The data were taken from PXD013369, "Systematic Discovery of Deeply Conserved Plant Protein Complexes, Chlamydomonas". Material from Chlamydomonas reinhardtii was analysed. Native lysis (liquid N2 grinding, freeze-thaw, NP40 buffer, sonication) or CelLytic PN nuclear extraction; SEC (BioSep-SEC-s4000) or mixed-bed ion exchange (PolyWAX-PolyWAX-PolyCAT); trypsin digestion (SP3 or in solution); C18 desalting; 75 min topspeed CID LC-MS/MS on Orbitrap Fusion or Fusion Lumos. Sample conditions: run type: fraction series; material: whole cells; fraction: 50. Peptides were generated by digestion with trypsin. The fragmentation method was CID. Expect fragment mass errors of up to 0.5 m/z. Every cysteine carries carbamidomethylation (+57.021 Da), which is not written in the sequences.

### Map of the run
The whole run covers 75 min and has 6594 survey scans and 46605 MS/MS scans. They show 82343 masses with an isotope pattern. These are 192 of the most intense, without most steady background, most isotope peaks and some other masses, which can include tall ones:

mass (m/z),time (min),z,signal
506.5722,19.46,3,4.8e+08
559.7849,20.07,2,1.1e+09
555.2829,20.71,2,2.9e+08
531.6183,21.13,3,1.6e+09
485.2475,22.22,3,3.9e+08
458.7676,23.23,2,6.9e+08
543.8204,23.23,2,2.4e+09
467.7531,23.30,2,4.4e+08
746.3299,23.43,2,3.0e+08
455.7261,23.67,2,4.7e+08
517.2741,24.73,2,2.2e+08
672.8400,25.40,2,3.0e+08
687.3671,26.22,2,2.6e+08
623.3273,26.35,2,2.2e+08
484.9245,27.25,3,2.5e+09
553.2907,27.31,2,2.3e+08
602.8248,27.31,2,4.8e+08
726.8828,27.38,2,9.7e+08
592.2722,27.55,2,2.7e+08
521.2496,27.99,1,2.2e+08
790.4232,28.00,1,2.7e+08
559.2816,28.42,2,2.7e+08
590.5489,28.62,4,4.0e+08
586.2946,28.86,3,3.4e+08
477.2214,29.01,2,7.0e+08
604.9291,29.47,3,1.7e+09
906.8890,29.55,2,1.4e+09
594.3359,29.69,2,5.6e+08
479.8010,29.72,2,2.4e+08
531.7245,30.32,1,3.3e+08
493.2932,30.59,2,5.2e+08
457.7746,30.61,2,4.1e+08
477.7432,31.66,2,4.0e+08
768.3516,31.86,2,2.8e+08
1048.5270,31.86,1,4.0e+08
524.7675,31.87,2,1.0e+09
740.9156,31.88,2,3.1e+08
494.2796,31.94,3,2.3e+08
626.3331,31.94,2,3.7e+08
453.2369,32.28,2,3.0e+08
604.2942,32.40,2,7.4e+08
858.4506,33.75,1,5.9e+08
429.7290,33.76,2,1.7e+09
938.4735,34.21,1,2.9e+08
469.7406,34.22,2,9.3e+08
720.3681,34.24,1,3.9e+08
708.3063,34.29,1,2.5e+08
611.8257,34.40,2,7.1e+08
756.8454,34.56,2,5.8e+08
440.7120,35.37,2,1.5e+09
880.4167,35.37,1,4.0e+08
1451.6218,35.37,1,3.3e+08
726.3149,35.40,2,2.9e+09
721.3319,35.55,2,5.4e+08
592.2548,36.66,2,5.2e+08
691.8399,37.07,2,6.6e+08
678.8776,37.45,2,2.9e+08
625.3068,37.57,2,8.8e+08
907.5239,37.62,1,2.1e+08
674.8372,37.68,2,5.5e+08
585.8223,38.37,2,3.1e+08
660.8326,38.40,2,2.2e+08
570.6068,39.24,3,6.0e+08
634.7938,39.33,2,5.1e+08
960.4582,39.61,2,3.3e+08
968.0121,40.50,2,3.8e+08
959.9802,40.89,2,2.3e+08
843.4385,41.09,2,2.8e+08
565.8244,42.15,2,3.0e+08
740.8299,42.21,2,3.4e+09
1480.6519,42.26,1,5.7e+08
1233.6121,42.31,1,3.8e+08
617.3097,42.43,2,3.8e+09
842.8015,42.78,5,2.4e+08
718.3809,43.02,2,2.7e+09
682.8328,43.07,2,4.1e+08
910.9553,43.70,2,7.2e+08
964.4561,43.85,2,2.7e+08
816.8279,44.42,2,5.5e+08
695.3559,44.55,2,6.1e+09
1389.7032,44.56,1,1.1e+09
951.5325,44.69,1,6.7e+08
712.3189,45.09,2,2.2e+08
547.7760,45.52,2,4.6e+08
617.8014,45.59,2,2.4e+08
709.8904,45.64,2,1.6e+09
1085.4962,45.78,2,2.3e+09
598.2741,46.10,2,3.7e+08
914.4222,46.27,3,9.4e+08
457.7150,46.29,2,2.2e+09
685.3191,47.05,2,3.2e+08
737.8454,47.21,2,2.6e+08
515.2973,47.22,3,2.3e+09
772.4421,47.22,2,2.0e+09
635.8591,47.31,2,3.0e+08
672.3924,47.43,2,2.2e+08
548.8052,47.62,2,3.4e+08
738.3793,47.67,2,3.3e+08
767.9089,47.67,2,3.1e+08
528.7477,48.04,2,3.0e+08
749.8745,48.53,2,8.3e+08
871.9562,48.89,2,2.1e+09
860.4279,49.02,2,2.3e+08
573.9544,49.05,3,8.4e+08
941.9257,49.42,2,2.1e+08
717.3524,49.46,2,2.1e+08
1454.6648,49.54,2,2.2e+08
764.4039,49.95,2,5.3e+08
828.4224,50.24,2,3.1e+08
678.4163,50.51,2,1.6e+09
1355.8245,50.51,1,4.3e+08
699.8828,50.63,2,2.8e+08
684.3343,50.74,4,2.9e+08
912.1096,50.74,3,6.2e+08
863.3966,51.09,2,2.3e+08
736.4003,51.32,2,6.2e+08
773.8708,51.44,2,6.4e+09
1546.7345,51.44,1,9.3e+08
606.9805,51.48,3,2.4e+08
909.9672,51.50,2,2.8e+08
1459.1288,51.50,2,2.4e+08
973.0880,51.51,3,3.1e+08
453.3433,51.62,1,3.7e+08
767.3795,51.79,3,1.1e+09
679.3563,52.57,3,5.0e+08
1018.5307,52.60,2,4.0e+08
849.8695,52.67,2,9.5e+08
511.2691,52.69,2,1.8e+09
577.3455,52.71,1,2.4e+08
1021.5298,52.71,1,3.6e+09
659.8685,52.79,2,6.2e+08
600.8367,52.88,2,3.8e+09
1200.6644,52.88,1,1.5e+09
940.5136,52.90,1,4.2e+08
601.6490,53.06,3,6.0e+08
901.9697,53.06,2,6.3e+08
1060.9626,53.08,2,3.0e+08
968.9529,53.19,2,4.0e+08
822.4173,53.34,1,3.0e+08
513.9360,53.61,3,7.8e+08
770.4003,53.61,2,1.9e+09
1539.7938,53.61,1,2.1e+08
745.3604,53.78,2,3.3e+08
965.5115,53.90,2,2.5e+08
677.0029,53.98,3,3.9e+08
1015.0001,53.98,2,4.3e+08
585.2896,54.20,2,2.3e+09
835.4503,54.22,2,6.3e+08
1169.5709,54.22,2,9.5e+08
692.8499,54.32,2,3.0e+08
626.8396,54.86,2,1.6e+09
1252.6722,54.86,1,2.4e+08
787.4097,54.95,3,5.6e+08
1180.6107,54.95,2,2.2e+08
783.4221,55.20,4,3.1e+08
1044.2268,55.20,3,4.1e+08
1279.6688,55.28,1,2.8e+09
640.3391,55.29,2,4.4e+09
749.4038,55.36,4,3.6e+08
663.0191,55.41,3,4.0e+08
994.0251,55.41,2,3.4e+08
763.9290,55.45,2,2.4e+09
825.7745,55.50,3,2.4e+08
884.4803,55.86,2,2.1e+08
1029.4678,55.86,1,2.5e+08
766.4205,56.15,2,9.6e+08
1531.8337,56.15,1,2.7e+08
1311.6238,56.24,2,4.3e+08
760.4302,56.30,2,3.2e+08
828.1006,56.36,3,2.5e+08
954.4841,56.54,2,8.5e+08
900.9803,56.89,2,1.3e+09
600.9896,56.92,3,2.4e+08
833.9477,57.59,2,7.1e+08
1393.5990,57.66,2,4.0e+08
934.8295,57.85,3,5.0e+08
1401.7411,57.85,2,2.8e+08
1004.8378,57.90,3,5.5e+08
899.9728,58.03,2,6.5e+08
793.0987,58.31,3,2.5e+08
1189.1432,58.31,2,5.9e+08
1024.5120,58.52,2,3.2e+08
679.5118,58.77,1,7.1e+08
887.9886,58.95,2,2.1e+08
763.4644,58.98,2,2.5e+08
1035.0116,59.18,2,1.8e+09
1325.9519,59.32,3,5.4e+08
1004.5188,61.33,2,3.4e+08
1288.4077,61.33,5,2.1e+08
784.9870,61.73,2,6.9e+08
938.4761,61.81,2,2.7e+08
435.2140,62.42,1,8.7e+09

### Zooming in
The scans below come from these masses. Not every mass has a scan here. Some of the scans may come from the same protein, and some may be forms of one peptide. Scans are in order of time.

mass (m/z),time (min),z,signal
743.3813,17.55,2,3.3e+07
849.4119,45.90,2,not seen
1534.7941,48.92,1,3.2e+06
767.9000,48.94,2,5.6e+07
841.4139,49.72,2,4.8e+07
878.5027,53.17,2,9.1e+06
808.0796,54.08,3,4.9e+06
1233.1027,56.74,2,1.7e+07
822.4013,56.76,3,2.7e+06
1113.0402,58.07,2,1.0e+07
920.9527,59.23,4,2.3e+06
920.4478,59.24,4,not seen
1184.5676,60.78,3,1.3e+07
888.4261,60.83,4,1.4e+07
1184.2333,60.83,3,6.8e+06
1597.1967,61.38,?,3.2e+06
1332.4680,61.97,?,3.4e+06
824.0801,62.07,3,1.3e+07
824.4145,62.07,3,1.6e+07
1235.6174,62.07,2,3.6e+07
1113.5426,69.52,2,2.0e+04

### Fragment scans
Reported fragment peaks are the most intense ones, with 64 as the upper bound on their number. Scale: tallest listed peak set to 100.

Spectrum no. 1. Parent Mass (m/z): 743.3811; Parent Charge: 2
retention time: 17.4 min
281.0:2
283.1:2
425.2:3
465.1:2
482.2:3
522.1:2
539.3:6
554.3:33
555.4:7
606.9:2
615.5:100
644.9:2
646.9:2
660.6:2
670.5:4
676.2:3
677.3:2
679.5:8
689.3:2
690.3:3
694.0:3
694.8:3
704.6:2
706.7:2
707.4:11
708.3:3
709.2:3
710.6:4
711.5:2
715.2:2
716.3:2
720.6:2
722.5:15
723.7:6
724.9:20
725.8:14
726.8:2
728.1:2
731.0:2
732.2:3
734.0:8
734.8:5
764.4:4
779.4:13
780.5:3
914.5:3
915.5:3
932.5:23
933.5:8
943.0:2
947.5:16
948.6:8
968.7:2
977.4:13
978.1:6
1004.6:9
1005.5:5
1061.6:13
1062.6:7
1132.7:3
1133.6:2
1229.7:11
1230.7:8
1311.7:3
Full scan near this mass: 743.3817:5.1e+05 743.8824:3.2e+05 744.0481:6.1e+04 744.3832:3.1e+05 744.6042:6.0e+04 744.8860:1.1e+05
What each peak is:
y5: 554.3
y7: 722.5
y8: 779.4
y10: 947.5
y11: 1004.6
y12: 1061.6
y13: 1132.7
y14: 1229.7
y14^2: 615.5
b5: 425.2
b6: 482.2
b7: 539.3
b9: 707.4
b10: 764.4
b12: 932.5
b16: 1311.7
b9-NH3: 690.3
b12-H2O: 914.5
b12-NH3: 915.5
y5 13C: 555.4
b9 13C: 708.3
y7 13C: 723.7
y8 13C: 780.5
b12 13C: 933.5
y10 13C: 948.6
y11 13C: 1005.5
y12 13C: 1062.6
y13 13C: 1133.6
y14 13C: 1230.7
Ranking: {"AGQPAGGPAGPAPGPQR": 0.99}
From: Protein transport protein SEC23 (CHLRE_03g180850v5, A8JH39)

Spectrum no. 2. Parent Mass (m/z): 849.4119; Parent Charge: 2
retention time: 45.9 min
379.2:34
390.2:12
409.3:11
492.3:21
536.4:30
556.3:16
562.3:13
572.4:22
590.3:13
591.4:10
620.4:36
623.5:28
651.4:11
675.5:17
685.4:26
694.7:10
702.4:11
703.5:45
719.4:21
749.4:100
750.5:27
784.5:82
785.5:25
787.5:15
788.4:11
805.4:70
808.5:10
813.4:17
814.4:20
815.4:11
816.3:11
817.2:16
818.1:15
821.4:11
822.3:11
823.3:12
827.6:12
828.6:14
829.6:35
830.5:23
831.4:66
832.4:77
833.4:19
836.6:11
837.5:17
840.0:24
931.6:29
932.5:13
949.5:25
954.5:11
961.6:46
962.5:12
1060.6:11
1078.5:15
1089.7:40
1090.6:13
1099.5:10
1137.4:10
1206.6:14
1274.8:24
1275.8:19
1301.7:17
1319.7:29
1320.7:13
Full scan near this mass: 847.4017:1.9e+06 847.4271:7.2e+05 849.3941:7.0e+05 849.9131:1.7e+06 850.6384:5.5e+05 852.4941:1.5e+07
What each peak is:
y3: 379.2
y4: 492.3
y5: 620.4
y6: 749.4
y8: 961.6
y9: 1089.7
y12^2: 703.5
b8: 949.5
b9: 1078.5
b10: 1206.6
b11: 1319.7
y7-NH3: 831.4
b6-H2O: 719.4
b7-H2O: 832.4
b8-H2O: 931.6
b9-H2O: 1060.6
b11-H2O: 1301.7
y6 13C: 750.5
b8-H2O 13C: 932.5
y8 13C: 962.5
y9 13C: 1090.6
b11 13C: 1320.7
Ranking: {"EYTSQQIVEQLGM(+15.99)R": 0.99}
From: Protein transport protein SEC23 (CHLRE_03g180850v5, A8JH39)

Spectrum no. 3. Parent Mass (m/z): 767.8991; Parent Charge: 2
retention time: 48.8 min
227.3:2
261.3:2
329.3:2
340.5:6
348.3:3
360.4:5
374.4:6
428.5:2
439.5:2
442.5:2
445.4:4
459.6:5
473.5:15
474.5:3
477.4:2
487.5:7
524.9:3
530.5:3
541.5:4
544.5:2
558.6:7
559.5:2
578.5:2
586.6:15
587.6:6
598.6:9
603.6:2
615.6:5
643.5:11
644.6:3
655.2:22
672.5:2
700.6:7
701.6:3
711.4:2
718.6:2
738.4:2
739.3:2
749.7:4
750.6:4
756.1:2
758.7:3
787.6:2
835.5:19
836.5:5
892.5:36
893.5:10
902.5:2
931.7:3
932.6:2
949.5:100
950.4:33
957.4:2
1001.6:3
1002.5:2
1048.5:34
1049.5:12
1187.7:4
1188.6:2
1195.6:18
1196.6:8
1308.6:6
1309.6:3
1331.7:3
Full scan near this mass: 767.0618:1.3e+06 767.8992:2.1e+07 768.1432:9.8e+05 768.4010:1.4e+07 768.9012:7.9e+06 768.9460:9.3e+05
What each peak is:
y4: 348.3
y6: 578.5
y8: 835.5
y9: 892.5
y10: 949.5
y11: 1048.5
y11^2: 524.9
y12: 1195.6
y12^2: 598.6
y13: 1308.6
y13^2: 655.2
b2: 227.3
b3: 340.5
b4: 487.5
b5: 586.6
b6: 643.5
b7: 700.6
b11: 1187.7
b13: 1331.7
a4: 459.6
a5: 558.6
a6: 615.6
a7: 672.5
b5 13C: 587.6
b6 13C: 644.6
b7 13C: 701.6
y8 13C: 836.5
y9 13C: 893.5
y10 13C: 950.4
y11 13C: 1049.5
b11 13C: 1188.6
y12 13C: 1196.6
y13 13C: 1309.6
Ranking: {"ILLFVGGPCTEGSGK": 0.99}
From: Protein transport protein SEC23 (CHLRE_03g180850v5, A8JH39)

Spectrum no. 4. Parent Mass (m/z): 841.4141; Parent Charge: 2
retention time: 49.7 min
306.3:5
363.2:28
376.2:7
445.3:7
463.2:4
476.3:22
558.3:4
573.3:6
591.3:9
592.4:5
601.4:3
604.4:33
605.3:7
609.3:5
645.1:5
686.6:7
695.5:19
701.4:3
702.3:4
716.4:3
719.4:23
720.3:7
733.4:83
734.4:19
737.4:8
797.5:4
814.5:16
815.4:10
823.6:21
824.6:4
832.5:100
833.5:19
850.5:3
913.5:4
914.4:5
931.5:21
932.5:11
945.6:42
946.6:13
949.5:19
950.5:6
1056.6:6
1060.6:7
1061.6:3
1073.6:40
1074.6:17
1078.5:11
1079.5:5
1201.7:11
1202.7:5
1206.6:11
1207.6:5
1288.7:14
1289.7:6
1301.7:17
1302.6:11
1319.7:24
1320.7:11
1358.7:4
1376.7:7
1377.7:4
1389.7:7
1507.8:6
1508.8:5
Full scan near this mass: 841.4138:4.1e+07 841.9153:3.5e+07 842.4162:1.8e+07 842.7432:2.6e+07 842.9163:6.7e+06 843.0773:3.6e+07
Against scan 2, the neutral mass is about 16.00 Da lighter. Recurring here: scan 2's b8, b9, b10 and b11. Shifted by that mass: scan 2's y3 to 363.2, y4 to 476.3, y5 to 604.4, y6 to 733.4, y8 to 945.6.
What each peak is:
y2: 306.3
y3: 363.2
y4: 476.3
y5: 604.4
y6: 733.4
y8: 945.6
y9: 1073.6
y10: 1201.7
y10^2: 601.4
y11: 1288.7
y11^2: 645.1
y12: 1389.7
y12^2: 695.5
b5: 609.3
b6: 737.4
b7: 850.5
b8: 949.5
b9: 1078.5
b10: 1206.6
b11: 1319.7
b12: 1376.7
b13: 1507.8
y6-NH3: 716.4
y7-H2O: 814.5
y9-NH3: 1056.6
b3-H2O: 376.2
b4-H2O: 463.2
b5-H2O: 591.3
b6-H2O: 719.4
b8-H2O: 931.5
b9-H2O: 1060.6
b11-H2O: 1301.7
b12-H2O: 1358.7
y5 13C: 605.3
y6 13C: 734.4
y8 13C: 946.6
b8 13C: 950.5
y9 13C: 1074.6
b9 13C: 1079.5
y10 13C: 1202.7
b10 13C: 1207.6
y11 13C: 1289.7
b11 13C: 1320.7
b12 13C: 1377.7
b13 13C: 1508.8
Ranking: {"EYTSQQIVEQLGMR": 0.99}
From: Protein transport protein SEC23 (CHLRE_03g180850v5, A8JH39)

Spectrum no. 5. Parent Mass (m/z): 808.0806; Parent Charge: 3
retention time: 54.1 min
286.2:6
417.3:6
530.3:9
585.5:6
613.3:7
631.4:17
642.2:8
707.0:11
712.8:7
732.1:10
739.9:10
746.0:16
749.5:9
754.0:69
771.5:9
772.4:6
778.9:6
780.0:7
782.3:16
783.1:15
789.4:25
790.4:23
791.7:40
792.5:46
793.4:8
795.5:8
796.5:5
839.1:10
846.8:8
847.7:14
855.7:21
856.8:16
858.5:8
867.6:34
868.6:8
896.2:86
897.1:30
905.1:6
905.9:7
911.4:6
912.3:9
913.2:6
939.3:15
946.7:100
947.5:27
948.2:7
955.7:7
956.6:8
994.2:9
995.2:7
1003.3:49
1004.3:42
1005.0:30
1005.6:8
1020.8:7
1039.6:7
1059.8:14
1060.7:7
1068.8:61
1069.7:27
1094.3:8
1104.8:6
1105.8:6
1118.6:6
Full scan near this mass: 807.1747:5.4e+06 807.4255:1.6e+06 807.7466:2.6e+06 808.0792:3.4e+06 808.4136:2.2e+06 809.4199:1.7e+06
What each peak is:
y6: 771.5
y12^2: 732.1
y13^2: 782.3
y14^2: 839.1
y15^2: 867.6
y16^2: 896.2
y17^2: 946.7
y18^2: 1003.3
y19^2: 1068.8
y20^3: 746.0
b3: 286.2
b4: 417.3
b5: 530.3
b9: 858.5
y18-H2O^2: 994.2
b6-H2O: 613.3
b6 or y17^3: 631.4
y6 13C: 772.4
Ranking: {"DAVMLTGGLTVQTDTFHNVVFR isolated at M+1": 0.90}
From: Protein transport protein SEC23 (CHLRE_03g180850v5, A8JH39)

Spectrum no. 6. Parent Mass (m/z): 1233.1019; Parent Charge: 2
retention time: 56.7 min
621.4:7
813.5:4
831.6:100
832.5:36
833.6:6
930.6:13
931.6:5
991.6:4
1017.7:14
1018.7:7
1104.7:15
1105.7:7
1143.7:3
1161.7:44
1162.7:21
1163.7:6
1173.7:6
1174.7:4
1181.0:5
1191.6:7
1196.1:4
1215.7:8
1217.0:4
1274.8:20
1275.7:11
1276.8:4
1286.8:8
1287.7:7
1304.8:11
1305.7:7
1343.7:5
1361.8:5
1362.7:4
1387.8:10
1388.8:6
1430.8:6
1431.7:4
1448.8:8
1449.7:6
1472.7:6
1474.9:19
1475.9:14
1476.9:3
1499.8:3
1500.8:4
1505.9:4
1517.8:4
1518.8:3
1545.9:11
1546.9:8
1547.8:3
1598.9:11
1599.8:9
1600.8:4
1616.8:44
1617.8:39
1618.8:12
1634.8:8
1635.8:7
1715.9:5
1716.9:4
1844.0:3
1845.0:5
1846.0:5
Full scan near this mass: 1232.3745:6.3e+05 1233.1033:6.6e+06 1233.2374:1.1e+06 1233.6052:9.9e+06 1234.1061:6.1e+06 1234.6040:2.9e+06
What each peak is:
y6: 621.4
y8: 831.6
y9: 930.6
y10: 1017.7
y11: 1104.7
y12: 1161.7
y13: 1274.8
y14: 1387.8
y15: 1474.9
y16: 1545.9
y17: 1616.8
y18: 1715.9
y19: 1844.0
b10: 991.6
b12: 1191.6
b13: 1304.8
b14: 1361.8
b15: 1448.8
b17: 1634.8
b19: 1845.0
y8-H2O: 813.5
y12-H2O: 1143.7
y17-H2O: 1598.9
b12-H2O: 1173.7
b13-H2O: 1286.8
b14-H2O: 1343.7
b15-H2O: 1430.8
b16-H2O: 1517.8
y8 13C: 832.5
y9 13C: 931.6
y10 13C: 1018.7
y11 13C: 1105.7
y12 13C: 1162.7
y13 13C: 1275.7
b13 13C: 1305.7
b14 13C: 1362.7
y14 13C: 1388.8
b15 13C: 1449.7
y15 13C: 1475.9
y16 13C: 1546.9
y17-H2O 13C: 1599.8
y17 13C: 1617.8
b17 13C: 1635.8
y18 13C: 1716.9
b19 13C: 1846.0
Ranking: {"CTGTAMQVAASLLGSSVPIGSCAAR": 0.99}
From: Protein transport protein SEC23 (CHLRE_03g180850v5, A8JH39)

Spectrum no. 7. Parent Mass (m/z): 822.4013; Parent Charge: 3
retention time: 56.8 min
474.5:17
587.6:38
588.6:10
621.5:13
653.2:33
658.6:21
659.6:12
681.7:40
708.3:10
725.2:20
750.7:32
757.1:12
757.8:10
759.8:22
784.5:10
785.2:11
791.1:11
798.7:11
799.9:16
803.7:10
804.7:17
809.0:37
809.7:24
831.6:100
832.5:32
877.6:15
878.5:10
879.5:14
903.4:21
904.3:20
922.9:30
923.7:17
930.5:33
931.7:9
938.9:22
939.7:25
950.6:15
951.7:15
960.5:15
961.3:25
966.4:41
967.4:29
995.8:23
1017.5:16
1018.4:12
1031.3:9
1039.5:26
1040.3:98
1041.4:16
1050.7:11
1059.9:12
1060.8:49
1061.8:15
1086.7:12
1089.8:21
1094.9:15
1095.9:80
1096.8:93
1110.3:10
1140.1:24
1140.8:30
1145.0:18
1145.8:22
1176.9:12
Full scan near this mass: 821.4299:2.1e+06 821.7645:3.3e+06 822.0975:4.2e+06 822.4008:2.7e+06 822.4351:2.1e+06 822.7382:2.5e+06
Same neutral mass as scan 6, at another charge and at about the same time. The peaks in common include scan 6's y6, y8, y9 and y10.
What each peak is:
y6: 621.5
y8: 831.6
y9: 930.5
y10: 1017.5
y17^2: 809.0
y19^2: 922.9
b13^2: 653.2
b14^2: 681.7
b15^2: 725.2
b12-H2O^2: 587.6
y8 13C: 832.5
y9 13C: 931.7
y10 13C: 1018.4
Ranking: {"CTGTAMQVAASLLGSSVPIGSCAAR": 0.90}
From: Protein transport protein SEC23 (CHLRE_03g180850v5, A8JH39)

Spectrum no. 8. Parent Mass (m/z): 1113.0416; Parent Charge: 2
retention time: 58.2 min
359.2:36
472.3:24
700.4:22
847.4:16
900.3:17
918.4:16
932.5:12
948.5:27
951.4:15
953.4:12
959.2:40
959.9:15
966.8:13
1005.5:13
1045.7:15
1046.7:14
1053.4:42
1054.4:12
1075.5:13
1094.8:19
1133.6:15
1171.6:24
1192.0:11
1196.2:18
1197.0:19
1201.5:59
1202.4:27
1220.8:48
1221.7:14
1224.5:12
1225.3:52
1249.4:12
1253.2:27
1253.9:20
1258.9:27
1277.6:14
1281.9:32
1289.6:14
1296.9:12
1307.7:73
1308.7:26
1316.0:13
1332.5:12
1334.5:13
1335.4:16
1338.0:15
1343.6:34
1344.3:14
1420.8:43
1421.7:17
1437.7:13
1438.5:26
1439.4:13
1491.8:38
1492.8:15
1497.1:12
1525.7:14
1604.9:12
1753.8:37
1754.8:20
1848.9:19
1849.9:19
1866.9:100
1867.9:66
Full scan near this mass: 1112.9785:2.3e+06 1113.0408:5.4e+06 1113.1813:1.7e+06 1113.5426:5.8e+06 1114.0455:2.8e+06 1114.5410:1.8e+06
What each peak is:
y3: 359.2
y4: 472.3
y6: 700.4
y7: 847.4
y8: 948.5
y10: 1133.6
y11: 1220.8
y12: 1307.7
y13: 1420.8
y14: 1491.8
y15: 1604.9
b9: 918.4
b10: 1005.5
b13: 1277.6
b15: 1525.7
b17: 1753.8
b18: 1866.9
y12-H2O: 1289.6
b18-H2O: 1848.9
y11 13C: 1221.7
y12 13C: 1308.7
y13 13C: 1421.7
y14 13C: 1492.8
b17 13C: 1754.8
b18 13C: 1867.9
Ranking: {"DGEDGFLALSSNATFEVIPSR": 0.99}
From: Protein transport protein SEC23 (CHLRE_03g180850v5, A8JH39)

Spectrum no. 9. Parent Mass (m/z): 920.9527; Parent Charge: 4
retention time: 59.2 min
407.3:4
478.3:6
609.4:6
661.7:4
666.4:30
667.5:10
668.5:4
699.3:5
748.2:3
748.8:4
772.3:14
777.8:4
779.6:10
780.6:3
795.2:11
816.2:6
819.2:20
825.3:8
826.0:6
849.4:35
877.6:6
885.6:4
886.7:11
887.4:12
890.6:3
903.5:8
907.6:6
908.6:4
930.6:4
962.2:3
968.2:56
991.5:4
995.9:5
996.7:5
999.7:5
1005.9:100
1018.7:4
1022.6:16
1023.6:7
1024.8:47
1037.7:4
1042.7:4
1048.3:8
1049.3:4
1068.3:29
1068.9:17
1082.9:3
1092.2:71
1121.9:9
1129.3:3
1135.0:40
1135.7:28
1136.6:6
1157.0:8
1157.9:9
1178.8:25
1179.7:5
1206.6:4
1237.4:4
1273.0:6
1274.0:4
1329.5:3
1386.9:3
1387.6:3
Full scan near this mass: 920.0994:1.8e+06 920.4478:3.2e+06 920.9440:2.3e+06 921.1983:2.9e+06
What each peak is:
y3: 407.3
y4: 478.3
y5: 609.4
y6: 666.4
y7: 779.6
y8: 907.6
y9: 1022.6
y10: 1135.7
y11: 1206.6
b16^2: 877.6
b19^2: 1048.3
b20^2: 1121.9
b21^2: 1157.0
b22^2: 1237.4
b23^2: 1273.0
b24^2: 1329.5
b24^3: 886.7
b25^2: 1386.9
b29^3: 1068.3
b31^3: 1135.0
y8-NH3: 890.6
b22^3 or b15-H2O^2: 825.3
y6 13C: 667.5
y7 13C: 780.6
y8 13C: 908.6
y9 13C: 1023.6
y10 13C: 1136.6
Ranking: {"KFYDGLAQELVAHGHSLDIFACALDQIGMAEMK isolated at M+2": 0.98}
From: Protein transport protein SEC23 (CHLRE_03g180850v5, A8JH39)

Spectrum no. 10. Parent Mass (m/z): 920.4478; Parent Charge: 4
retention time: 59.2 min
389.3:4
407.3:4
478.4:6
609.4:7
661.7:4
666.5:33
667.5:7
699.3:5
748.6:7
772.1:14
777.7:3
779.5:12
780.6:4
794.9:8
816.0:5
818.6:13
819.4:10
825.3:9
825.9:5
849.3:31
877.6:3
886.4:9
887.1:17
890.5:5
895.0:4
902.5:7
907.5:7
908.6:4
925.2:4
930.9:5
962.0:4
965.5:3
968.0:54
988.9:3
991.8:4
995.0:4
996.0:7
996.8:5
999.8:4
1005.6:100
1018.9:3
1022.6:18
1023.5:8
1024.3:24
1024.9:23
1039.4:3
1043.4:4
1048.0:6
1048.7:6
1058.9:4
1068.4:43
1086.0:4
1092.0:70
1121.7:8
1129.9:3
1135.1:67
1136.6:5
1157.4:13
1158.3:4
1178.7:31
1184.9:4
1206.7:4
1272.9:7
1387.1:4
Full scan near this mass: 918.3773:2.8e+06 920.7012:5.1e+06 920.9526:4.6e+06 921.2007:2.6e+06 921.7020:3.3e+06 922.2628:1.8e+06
What each peak is:
y3: 407.3
y4: 478.4
y5: 609.4
y6: 666.5
y7: 779.5
y8: 907.5
y9: 1022.6
y11: 1206.7
b16^2: 877.6
b18^2: 991.8
b20^2: 1121.7
b21^2: 1157.4
b21^3: 772.1
b23^2: 1272.9
b25^2: 1387.1
b30^3: 1092.0
b22-H2O^3: 819.4
b22^3 or b15-H2O^2: 825.3
b27^3 or y9-NH3: 1005.6
y6 13C: 667.5
y7 13C: 780.6
y8 13C: 908.6
y9 13C: 1023.5
Ranking: {"KFYDGLAQELVAHGHSLDIFACALDQIGMAEMK": 0.99}
From: Protein transport protein SEC23 (CHLRE_03g180850v5, A8JH39)

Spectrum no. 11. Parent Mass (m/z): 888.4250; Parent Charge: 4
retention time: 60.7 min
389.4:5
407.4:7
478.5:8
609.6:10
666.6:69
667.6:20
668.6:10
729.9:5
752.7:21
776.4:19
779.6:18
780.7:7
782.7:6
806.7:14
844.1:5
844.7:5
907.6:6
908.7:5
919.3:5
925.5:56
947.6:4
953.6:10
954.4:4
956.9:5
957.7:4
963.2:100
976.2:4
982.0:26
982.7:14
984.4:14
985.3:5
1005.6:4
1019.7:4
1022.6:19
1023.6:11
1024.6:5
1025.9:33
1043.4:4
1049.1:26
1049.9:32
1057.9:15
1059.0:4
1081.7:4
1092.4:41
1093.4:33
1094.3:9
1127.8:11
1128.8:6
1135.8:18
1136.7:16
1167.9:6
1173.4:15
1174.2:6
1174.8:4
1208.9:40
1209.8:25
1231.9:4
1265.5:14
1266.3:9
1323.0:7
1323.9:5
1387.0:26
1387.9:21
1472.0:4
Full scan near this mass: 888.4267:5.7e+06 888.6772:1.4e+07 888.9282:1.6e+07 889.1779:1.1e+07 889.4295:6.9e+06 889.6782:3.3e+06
Against scan 10, this peptide measures about 128.09 Da lighter. The peaks in common include that scan's y3, y4, y5, y6, y7 and y9. Shifted by that mass, divided by the ion's charge: scan 10's b20^2 to 1057.9 (b19^2 here), b25^2 to 1323.0 (b24^2 here).
What each peak is:
y3: 407.4
y4: 478.5
y5: 609.6
y6: 666.6
y7: 779.6
y9: 1022.6
y10: 1135.8
b18^2: 984.4
b19^2: 1057.9
b23^2: 1265.5
b24^2: 1323.0
b25^2: 1387.0
b27^2: 1472.0
b27^3: 982.0
y3-H2O: 389.4
y9-NH3: 1005.6
b9-H2O: 1019.7
y7 13C: 780.7
y9 13C: 1023.6
Ranking: {"FYDGLAQELVAHGHSLDIFACALDQIGMAEMK": 0.99}
From: Protein transport protein SEC23 (CHLRE_03g180850v5, A8JH39)

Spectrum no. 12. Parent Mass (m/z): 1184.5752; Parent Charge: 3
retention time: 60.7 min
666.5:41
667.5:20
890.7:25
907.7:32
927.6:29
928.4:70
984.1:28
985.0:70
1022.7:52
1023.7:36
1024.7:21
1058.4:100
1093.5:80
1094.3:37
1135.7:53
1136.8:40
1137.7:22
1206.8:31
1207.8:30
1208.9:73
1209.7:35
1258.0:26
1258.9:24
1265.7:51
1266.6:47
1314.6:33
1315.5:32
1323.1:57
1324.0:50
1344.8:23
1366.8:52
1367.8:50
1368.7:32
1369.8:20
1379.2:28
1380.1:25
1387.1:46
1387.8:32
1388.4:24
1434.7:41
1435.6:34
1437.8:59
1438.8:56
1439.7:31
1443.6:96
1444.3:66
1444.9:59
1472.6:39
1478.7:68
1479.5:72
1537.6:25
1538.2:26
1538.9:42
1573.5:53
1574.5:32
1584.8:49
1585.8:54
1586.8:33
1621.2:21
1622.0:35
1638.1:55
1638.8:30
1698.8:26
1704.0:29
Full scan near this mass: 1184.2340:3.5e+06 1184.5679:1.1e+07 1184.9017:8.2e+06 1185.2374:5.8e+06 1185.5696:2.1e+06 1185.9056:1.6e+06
Compared with scan 11, the neutral mass is about 1.03 Da heavier. Shared peaks include scan 11's b19^2, b23^2, b24^2, b25^2, y6, y9 and y10.
What each peak is:
y6: 666.5
y8: 907.7
y9: 1022.7
y10: 1135.7
y11: 1206.8
y12: 1366.8
y13: 1437.8
y14: 1584.8
y23^2: 1258.0
y24^2: 1314.6
y25^2: 1379.2
y26^2: 1443.6
y27^2: 1478.7
y30^2: 1621.2
b17^2: 928.4
b19^2: 1058.4
b20^2: 1093.5
b23^2: 1265.7
b24^2: 1323.1
b25^2: 1387.1
b27^2: 1472.6
b28^2: 1537.6
b29^2: 1573.5
b30^2: 1638.1
y8-NH3: 890.7
y9 13C: 1023.7
y10 13C: 1136.8
y12 13C: 1367.8
y13 13C: 1438.8
y14 13C: 1585.8
Ranking: {"FYDGLAQ(+0.98)ELVAHGHSLDIFACALDQIGMAEMK": 0.55, "FYDGLAQELVAHGHSLDIFACALDQ(+0.98)IGMAEMK": 0.35}
From: Protein transport protein SEC23 (CHLRE_03g180850v5, A8JH39)

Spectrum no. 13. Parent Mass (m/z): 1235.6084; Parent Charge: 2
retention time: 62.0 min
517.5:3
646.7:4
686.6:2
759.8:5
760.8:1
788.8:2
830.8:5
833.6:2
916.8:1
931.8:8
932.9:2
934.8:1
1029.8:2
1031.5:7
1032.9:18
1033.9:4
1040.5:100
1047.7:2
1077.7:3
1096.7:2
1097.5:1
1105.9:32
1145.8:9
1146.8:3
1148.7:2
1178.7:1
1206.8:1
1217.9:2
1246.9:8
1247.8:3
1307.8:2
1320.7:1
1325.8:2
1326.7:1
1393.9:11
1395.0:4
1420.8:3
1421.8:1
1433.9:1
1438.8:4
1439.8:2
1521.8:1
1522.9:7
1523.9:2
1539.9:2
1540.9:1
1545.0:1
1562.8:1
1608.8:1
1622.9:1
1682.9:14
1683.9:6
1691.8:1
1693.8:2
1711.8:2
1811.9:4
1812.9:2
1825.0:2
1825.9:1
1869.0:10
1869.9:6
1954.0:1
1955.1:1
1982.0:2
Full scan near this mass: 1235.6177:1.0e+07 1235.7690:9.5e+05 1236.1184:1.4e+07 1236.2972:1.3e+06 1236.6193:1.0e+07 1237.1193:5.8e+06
What each peak is:
y4: 517.5
y5: 646.7
y6: 759.8
y7: 830.8
y8: 931.8
y9: 1032.9
y10: 1145.8
y11: 1246.9
y12: 1393.9
y14: 1682.9
y15: 1811.9
y16: 1869.0
y18^2: 1040.5
y19^2: 1105.9
b9: 1077.7
b11: 1325.8
b12: 1438.8
b13: 1539.9
b11-H2O: 1307.8
b12-H2O: 1420.8
y6 13C: 760.8
y8 13C: 932.9
y9 13C: 1033.9
y10 13C: 1146.8
y11 13C: 1247.8
b11 13C: 1326.7
y12 13C: 1395.0
b12-H2O 13C: 1421.8
b12 13C: 1439.8
b13 13C: 1540.9
y14 13C: 1683.9
y15 13C: 1812.9
y16 13C: 1869.9
Ranking: {"FLMPLGECEFTLTTALEELQK": 0.90}
From: Protein transport protein SEC23 (CHLRE_03g180850v5, A8JH39)

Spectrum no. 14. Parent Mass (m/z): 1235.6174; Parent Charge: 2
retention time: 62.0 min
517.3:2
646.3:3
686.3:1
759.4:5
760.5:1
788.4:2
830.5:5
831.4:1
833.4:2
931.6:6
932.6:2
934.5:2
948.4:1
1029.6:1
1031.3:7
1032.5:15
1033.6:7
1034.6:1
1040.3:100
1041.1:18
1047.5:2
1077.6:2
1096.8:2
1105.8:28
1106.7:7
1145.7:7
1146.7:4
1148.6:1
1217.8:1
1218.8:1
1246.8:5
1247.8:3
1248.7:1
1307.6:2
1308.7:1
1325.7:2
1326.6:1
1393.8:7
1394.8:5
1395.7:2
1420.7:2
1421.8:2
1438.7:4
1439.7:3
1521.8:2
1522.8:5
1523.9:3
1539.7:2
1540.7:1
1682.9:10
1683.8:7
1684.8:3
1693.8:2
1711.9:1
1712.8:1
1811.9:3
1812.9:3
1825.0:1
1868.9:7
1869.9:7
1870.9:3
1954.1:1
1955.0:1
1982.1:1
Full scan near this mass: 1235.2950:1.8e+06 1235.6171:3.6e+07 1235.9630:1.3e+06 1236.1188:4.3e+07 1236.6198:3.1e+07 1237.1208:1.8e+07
The same precursor as scan 13 and at about the same time. The peaks in common include that scan's y10, y11, y12, y14, y15, y16, y18^2 and y19^2.
What each peak is:
y4: 517.3
y5: 646.3
y6: 759.4
y7: 830.5
y8: 931.6
y9: 1032.5
y10: 1145.7
y11: 1246.8
y12: 1393.8
y13: 1522.8
y14: 1682.9
y15: 1811.9
y16: 1868.9
y18^2: 1040.3
y19^2: 1105.8
b7: 788.4
b8: 948.4
b9: 1077.6
b11: 1325.7
b12: 1438.7
b13: 1539.7
b11-H2O: 1307.6
b12-H2O: 1420.7
b15-H2O: 1693.8
y7 13C: 831.4
y8 13C: 932.6
y9 13C: 1033.6
y10 13C: 1146.7
y11 13C: 1247.8
b11-H2O 13C: 1308.7
b11 13C: 1326.6
y12 13C: 1394.8
b12-H2O 13C: 1421.8
b12 13C: 1439.7
y13 13C: 1523.9
b13 13C: 1540.7
y15 13C: 1812.9
y16 13C: 1869.9
Ranking: {"FLMPLGECEFTLTTALEELQK": 0.99}
From: Protein transport protein SEC23 (CHLRE_03g180850v5, A8JH39)

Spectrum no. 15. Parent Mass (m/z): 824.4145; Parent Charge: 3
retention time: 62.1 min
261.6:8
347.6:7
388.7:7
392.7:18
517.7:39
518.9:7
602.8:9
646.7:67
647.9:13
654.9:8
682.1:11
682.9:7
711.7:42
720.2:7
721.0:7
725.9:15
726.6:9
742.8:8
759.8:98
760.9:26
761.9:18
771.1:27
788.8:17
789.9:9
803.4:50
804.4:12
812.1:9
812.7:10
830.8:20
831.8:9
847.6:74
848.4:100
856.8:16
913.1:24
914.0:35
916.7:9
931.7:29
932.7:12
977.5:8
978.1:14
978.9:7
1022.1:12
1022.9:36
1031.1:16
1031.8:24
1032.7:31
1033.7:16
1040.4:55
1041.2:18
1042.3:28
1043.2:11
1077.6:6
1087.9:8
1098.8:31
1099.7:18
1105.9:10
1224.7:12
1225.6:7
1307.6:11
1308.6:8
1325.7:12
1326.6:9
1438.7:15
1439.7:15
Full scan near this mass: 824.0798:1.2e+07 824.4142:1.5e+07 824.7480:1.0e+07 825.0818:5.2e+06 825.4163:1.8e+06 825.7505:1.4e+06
What each peak is:
y3: 388.7
y4: 517.7
y5: 646.7
y6: 759.8
y7: 830.8
y8: 931.7
y9: 1032.7
y18^2: 1040.4
y19^2: 1105.9
b2: 261.6
b3: 392.7
b5: 602.8
b7: 788.8
b9: 1077.6
b12^2: 720.2
b15^2: 856.8
b16^2: 913.1
b18^2: 1042.3
b19^2: 1098.8
y6-NH3: 742.8
b15-H2O^2: 847.6
y4 13C: 518.9
y6 13C: 760.9
b7 13C: 789.9
y7 13C: 831.8
y8 13C: 932.7
y9 13C: 1033.7
Ranking: {"FLMPLGECEFTLTTALEELQK isolated at M+1": 0.99}
From: Protein transport protein SEC23 (CHLRE_03g180850v5, A8JH39)

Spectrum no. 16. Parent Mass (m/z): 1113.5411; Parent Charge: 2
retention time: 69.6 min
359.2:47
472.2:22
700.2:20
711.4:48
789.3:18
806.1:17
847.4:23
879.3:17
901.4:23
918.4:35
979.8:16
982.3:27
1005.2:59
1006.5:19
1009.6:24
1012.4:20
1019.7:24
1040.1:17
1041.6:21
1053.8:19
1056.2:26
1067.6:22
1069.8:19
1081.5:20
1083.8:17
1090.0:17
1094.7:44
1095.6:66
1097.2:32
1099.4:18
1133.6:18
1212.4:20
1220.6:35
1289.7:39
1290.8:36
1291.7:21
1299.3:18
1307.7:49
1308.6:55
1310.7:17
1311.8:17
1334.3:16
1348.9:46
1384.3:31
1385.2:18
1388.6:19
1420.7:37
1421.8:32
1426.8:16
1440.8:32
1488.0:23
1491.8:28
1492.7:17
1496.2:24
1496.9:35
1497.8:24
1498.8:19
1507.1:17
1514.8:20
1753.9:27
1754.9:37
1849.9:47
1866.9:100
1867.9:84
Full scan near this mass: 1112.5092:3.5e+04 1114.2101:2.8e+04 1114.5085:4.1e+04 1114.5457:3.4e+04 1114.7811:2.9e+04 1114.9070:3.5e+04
What each peak is:
y3: 359.2
y4: 472.2
y7: 847.4
y9: 1019.7
y10: 1133.6
y11: 1220.6
y12: 1307.7
y13: 1420.7
y13^2: 711.4
y14: 1491.8
b9: 918.4
b17: 1753.9
b18: 1866.9
b18-NH3: 1849.9
y13 13C: 1421.8
y14 13C: 1492.7
b18 13C: 1867.9
Ranking: {"DGEDGFLALSSNATFEVIPSR isolated at M+1": 0.99}
From: Protein transport protein SEC23 (CHLRE_03g180850v5, A8JH39)

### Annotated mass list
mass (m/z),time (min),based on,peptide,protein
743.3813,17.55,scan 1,AGQPAGGPAGPAPGPQR,Protein transport protein SEC23 (A8JH39)
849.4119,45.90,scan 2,EYTSQQIVEQLGM(+15.99)R,Protein transport protein SEC23 (A8JH39)
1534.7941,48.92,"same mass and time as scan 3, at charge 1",ILLFVGGPCTEGSGK,Protein transport protein SEC23 (A8JH39)
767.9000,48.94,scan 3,ILLFVGGPCTEGSGK,Protein transport protein SEC23 (A8JH39)
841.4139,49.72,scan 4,EYTSQQIVEQLGMR,Protein transport protein SEC23 (A8JH39)
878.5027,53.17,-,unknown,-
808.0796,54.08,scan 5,DAVMLTGGLTVQTDTFHNVVFR isolated at M+1,Protein transport protein SEC23 (A8JH39)
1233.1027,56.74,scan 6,CTGTAMQVAASLLGSSVPIGSCAAR,Protein transport protein SEC23 (A8JH39)
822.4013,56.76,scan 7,CTGTAMQVAASLLGSSVPIGSCAAR,Protein transport protein SEC23 (A8JH39)
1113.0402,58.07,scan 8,DGEDGFLALSSNATFEVIPSR,Protein transport protein SEC23 (A8JH39)
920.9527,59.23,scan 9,KFYDGLAQELVAHGHSLDIFACALDQIGMAEMK isolated at M+2,Protein transport protein SEC23 (A8JH39)
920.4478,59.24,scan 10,KFYDGLAQELVAHGHSLDIFACALDQIGMAEMK,Protein transport protein SEC23 (A8JH39)
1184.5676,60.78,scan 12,FYDGLAQ(+0.98)ELVAHGHSLDIFACALDQIGMAEMK (uncertain),Protein transport protein SEC23 (A8JH39)
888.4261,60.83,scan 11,FYDGLAQELVAHGHSLDIFACALDQIGMAEMK,Protein transport protein SEC23 (A8JH39)
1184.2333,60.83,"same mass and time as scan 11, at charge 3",FYDGLAQELVAHGHSLDIFACALDQIGMAEMK,Protein transport protein SEC23 (A8JH39)
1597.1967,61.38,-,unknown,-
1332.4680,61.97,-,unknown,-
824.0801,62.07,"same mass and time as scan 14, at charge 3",FLMPLGECEFTLTTALEELQK,Protein transport protein SEC23 (A8JH39)
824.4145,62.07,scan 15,FLMPLGECEFTLTTALEELQK isolated at M+1,Protein transport protein SEC23 (A8JH39)
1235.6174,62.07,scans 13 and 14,FLMPLGECEFTLTTALEELQK,Protein transport protein SEC23 (A8JH39)
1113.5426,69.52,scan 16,DGEDGFLALSSNATFEVIPSR isolated at M+1,Protein transport protein SEC23 (A8JH39)

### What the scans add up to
- Scans 1, 2, 3, 4, 5, 6, 7, 8, 9, 10, 11, 12, 13, 14, 15 and 16: 9 peptides of Protein transport protein SEC23 (CHLRE_03g180850v5, A8JH39). These scans cover residues 188-201, 208-224, 226-246, 260-299, 328-382 and 392-412 of its 762 residues.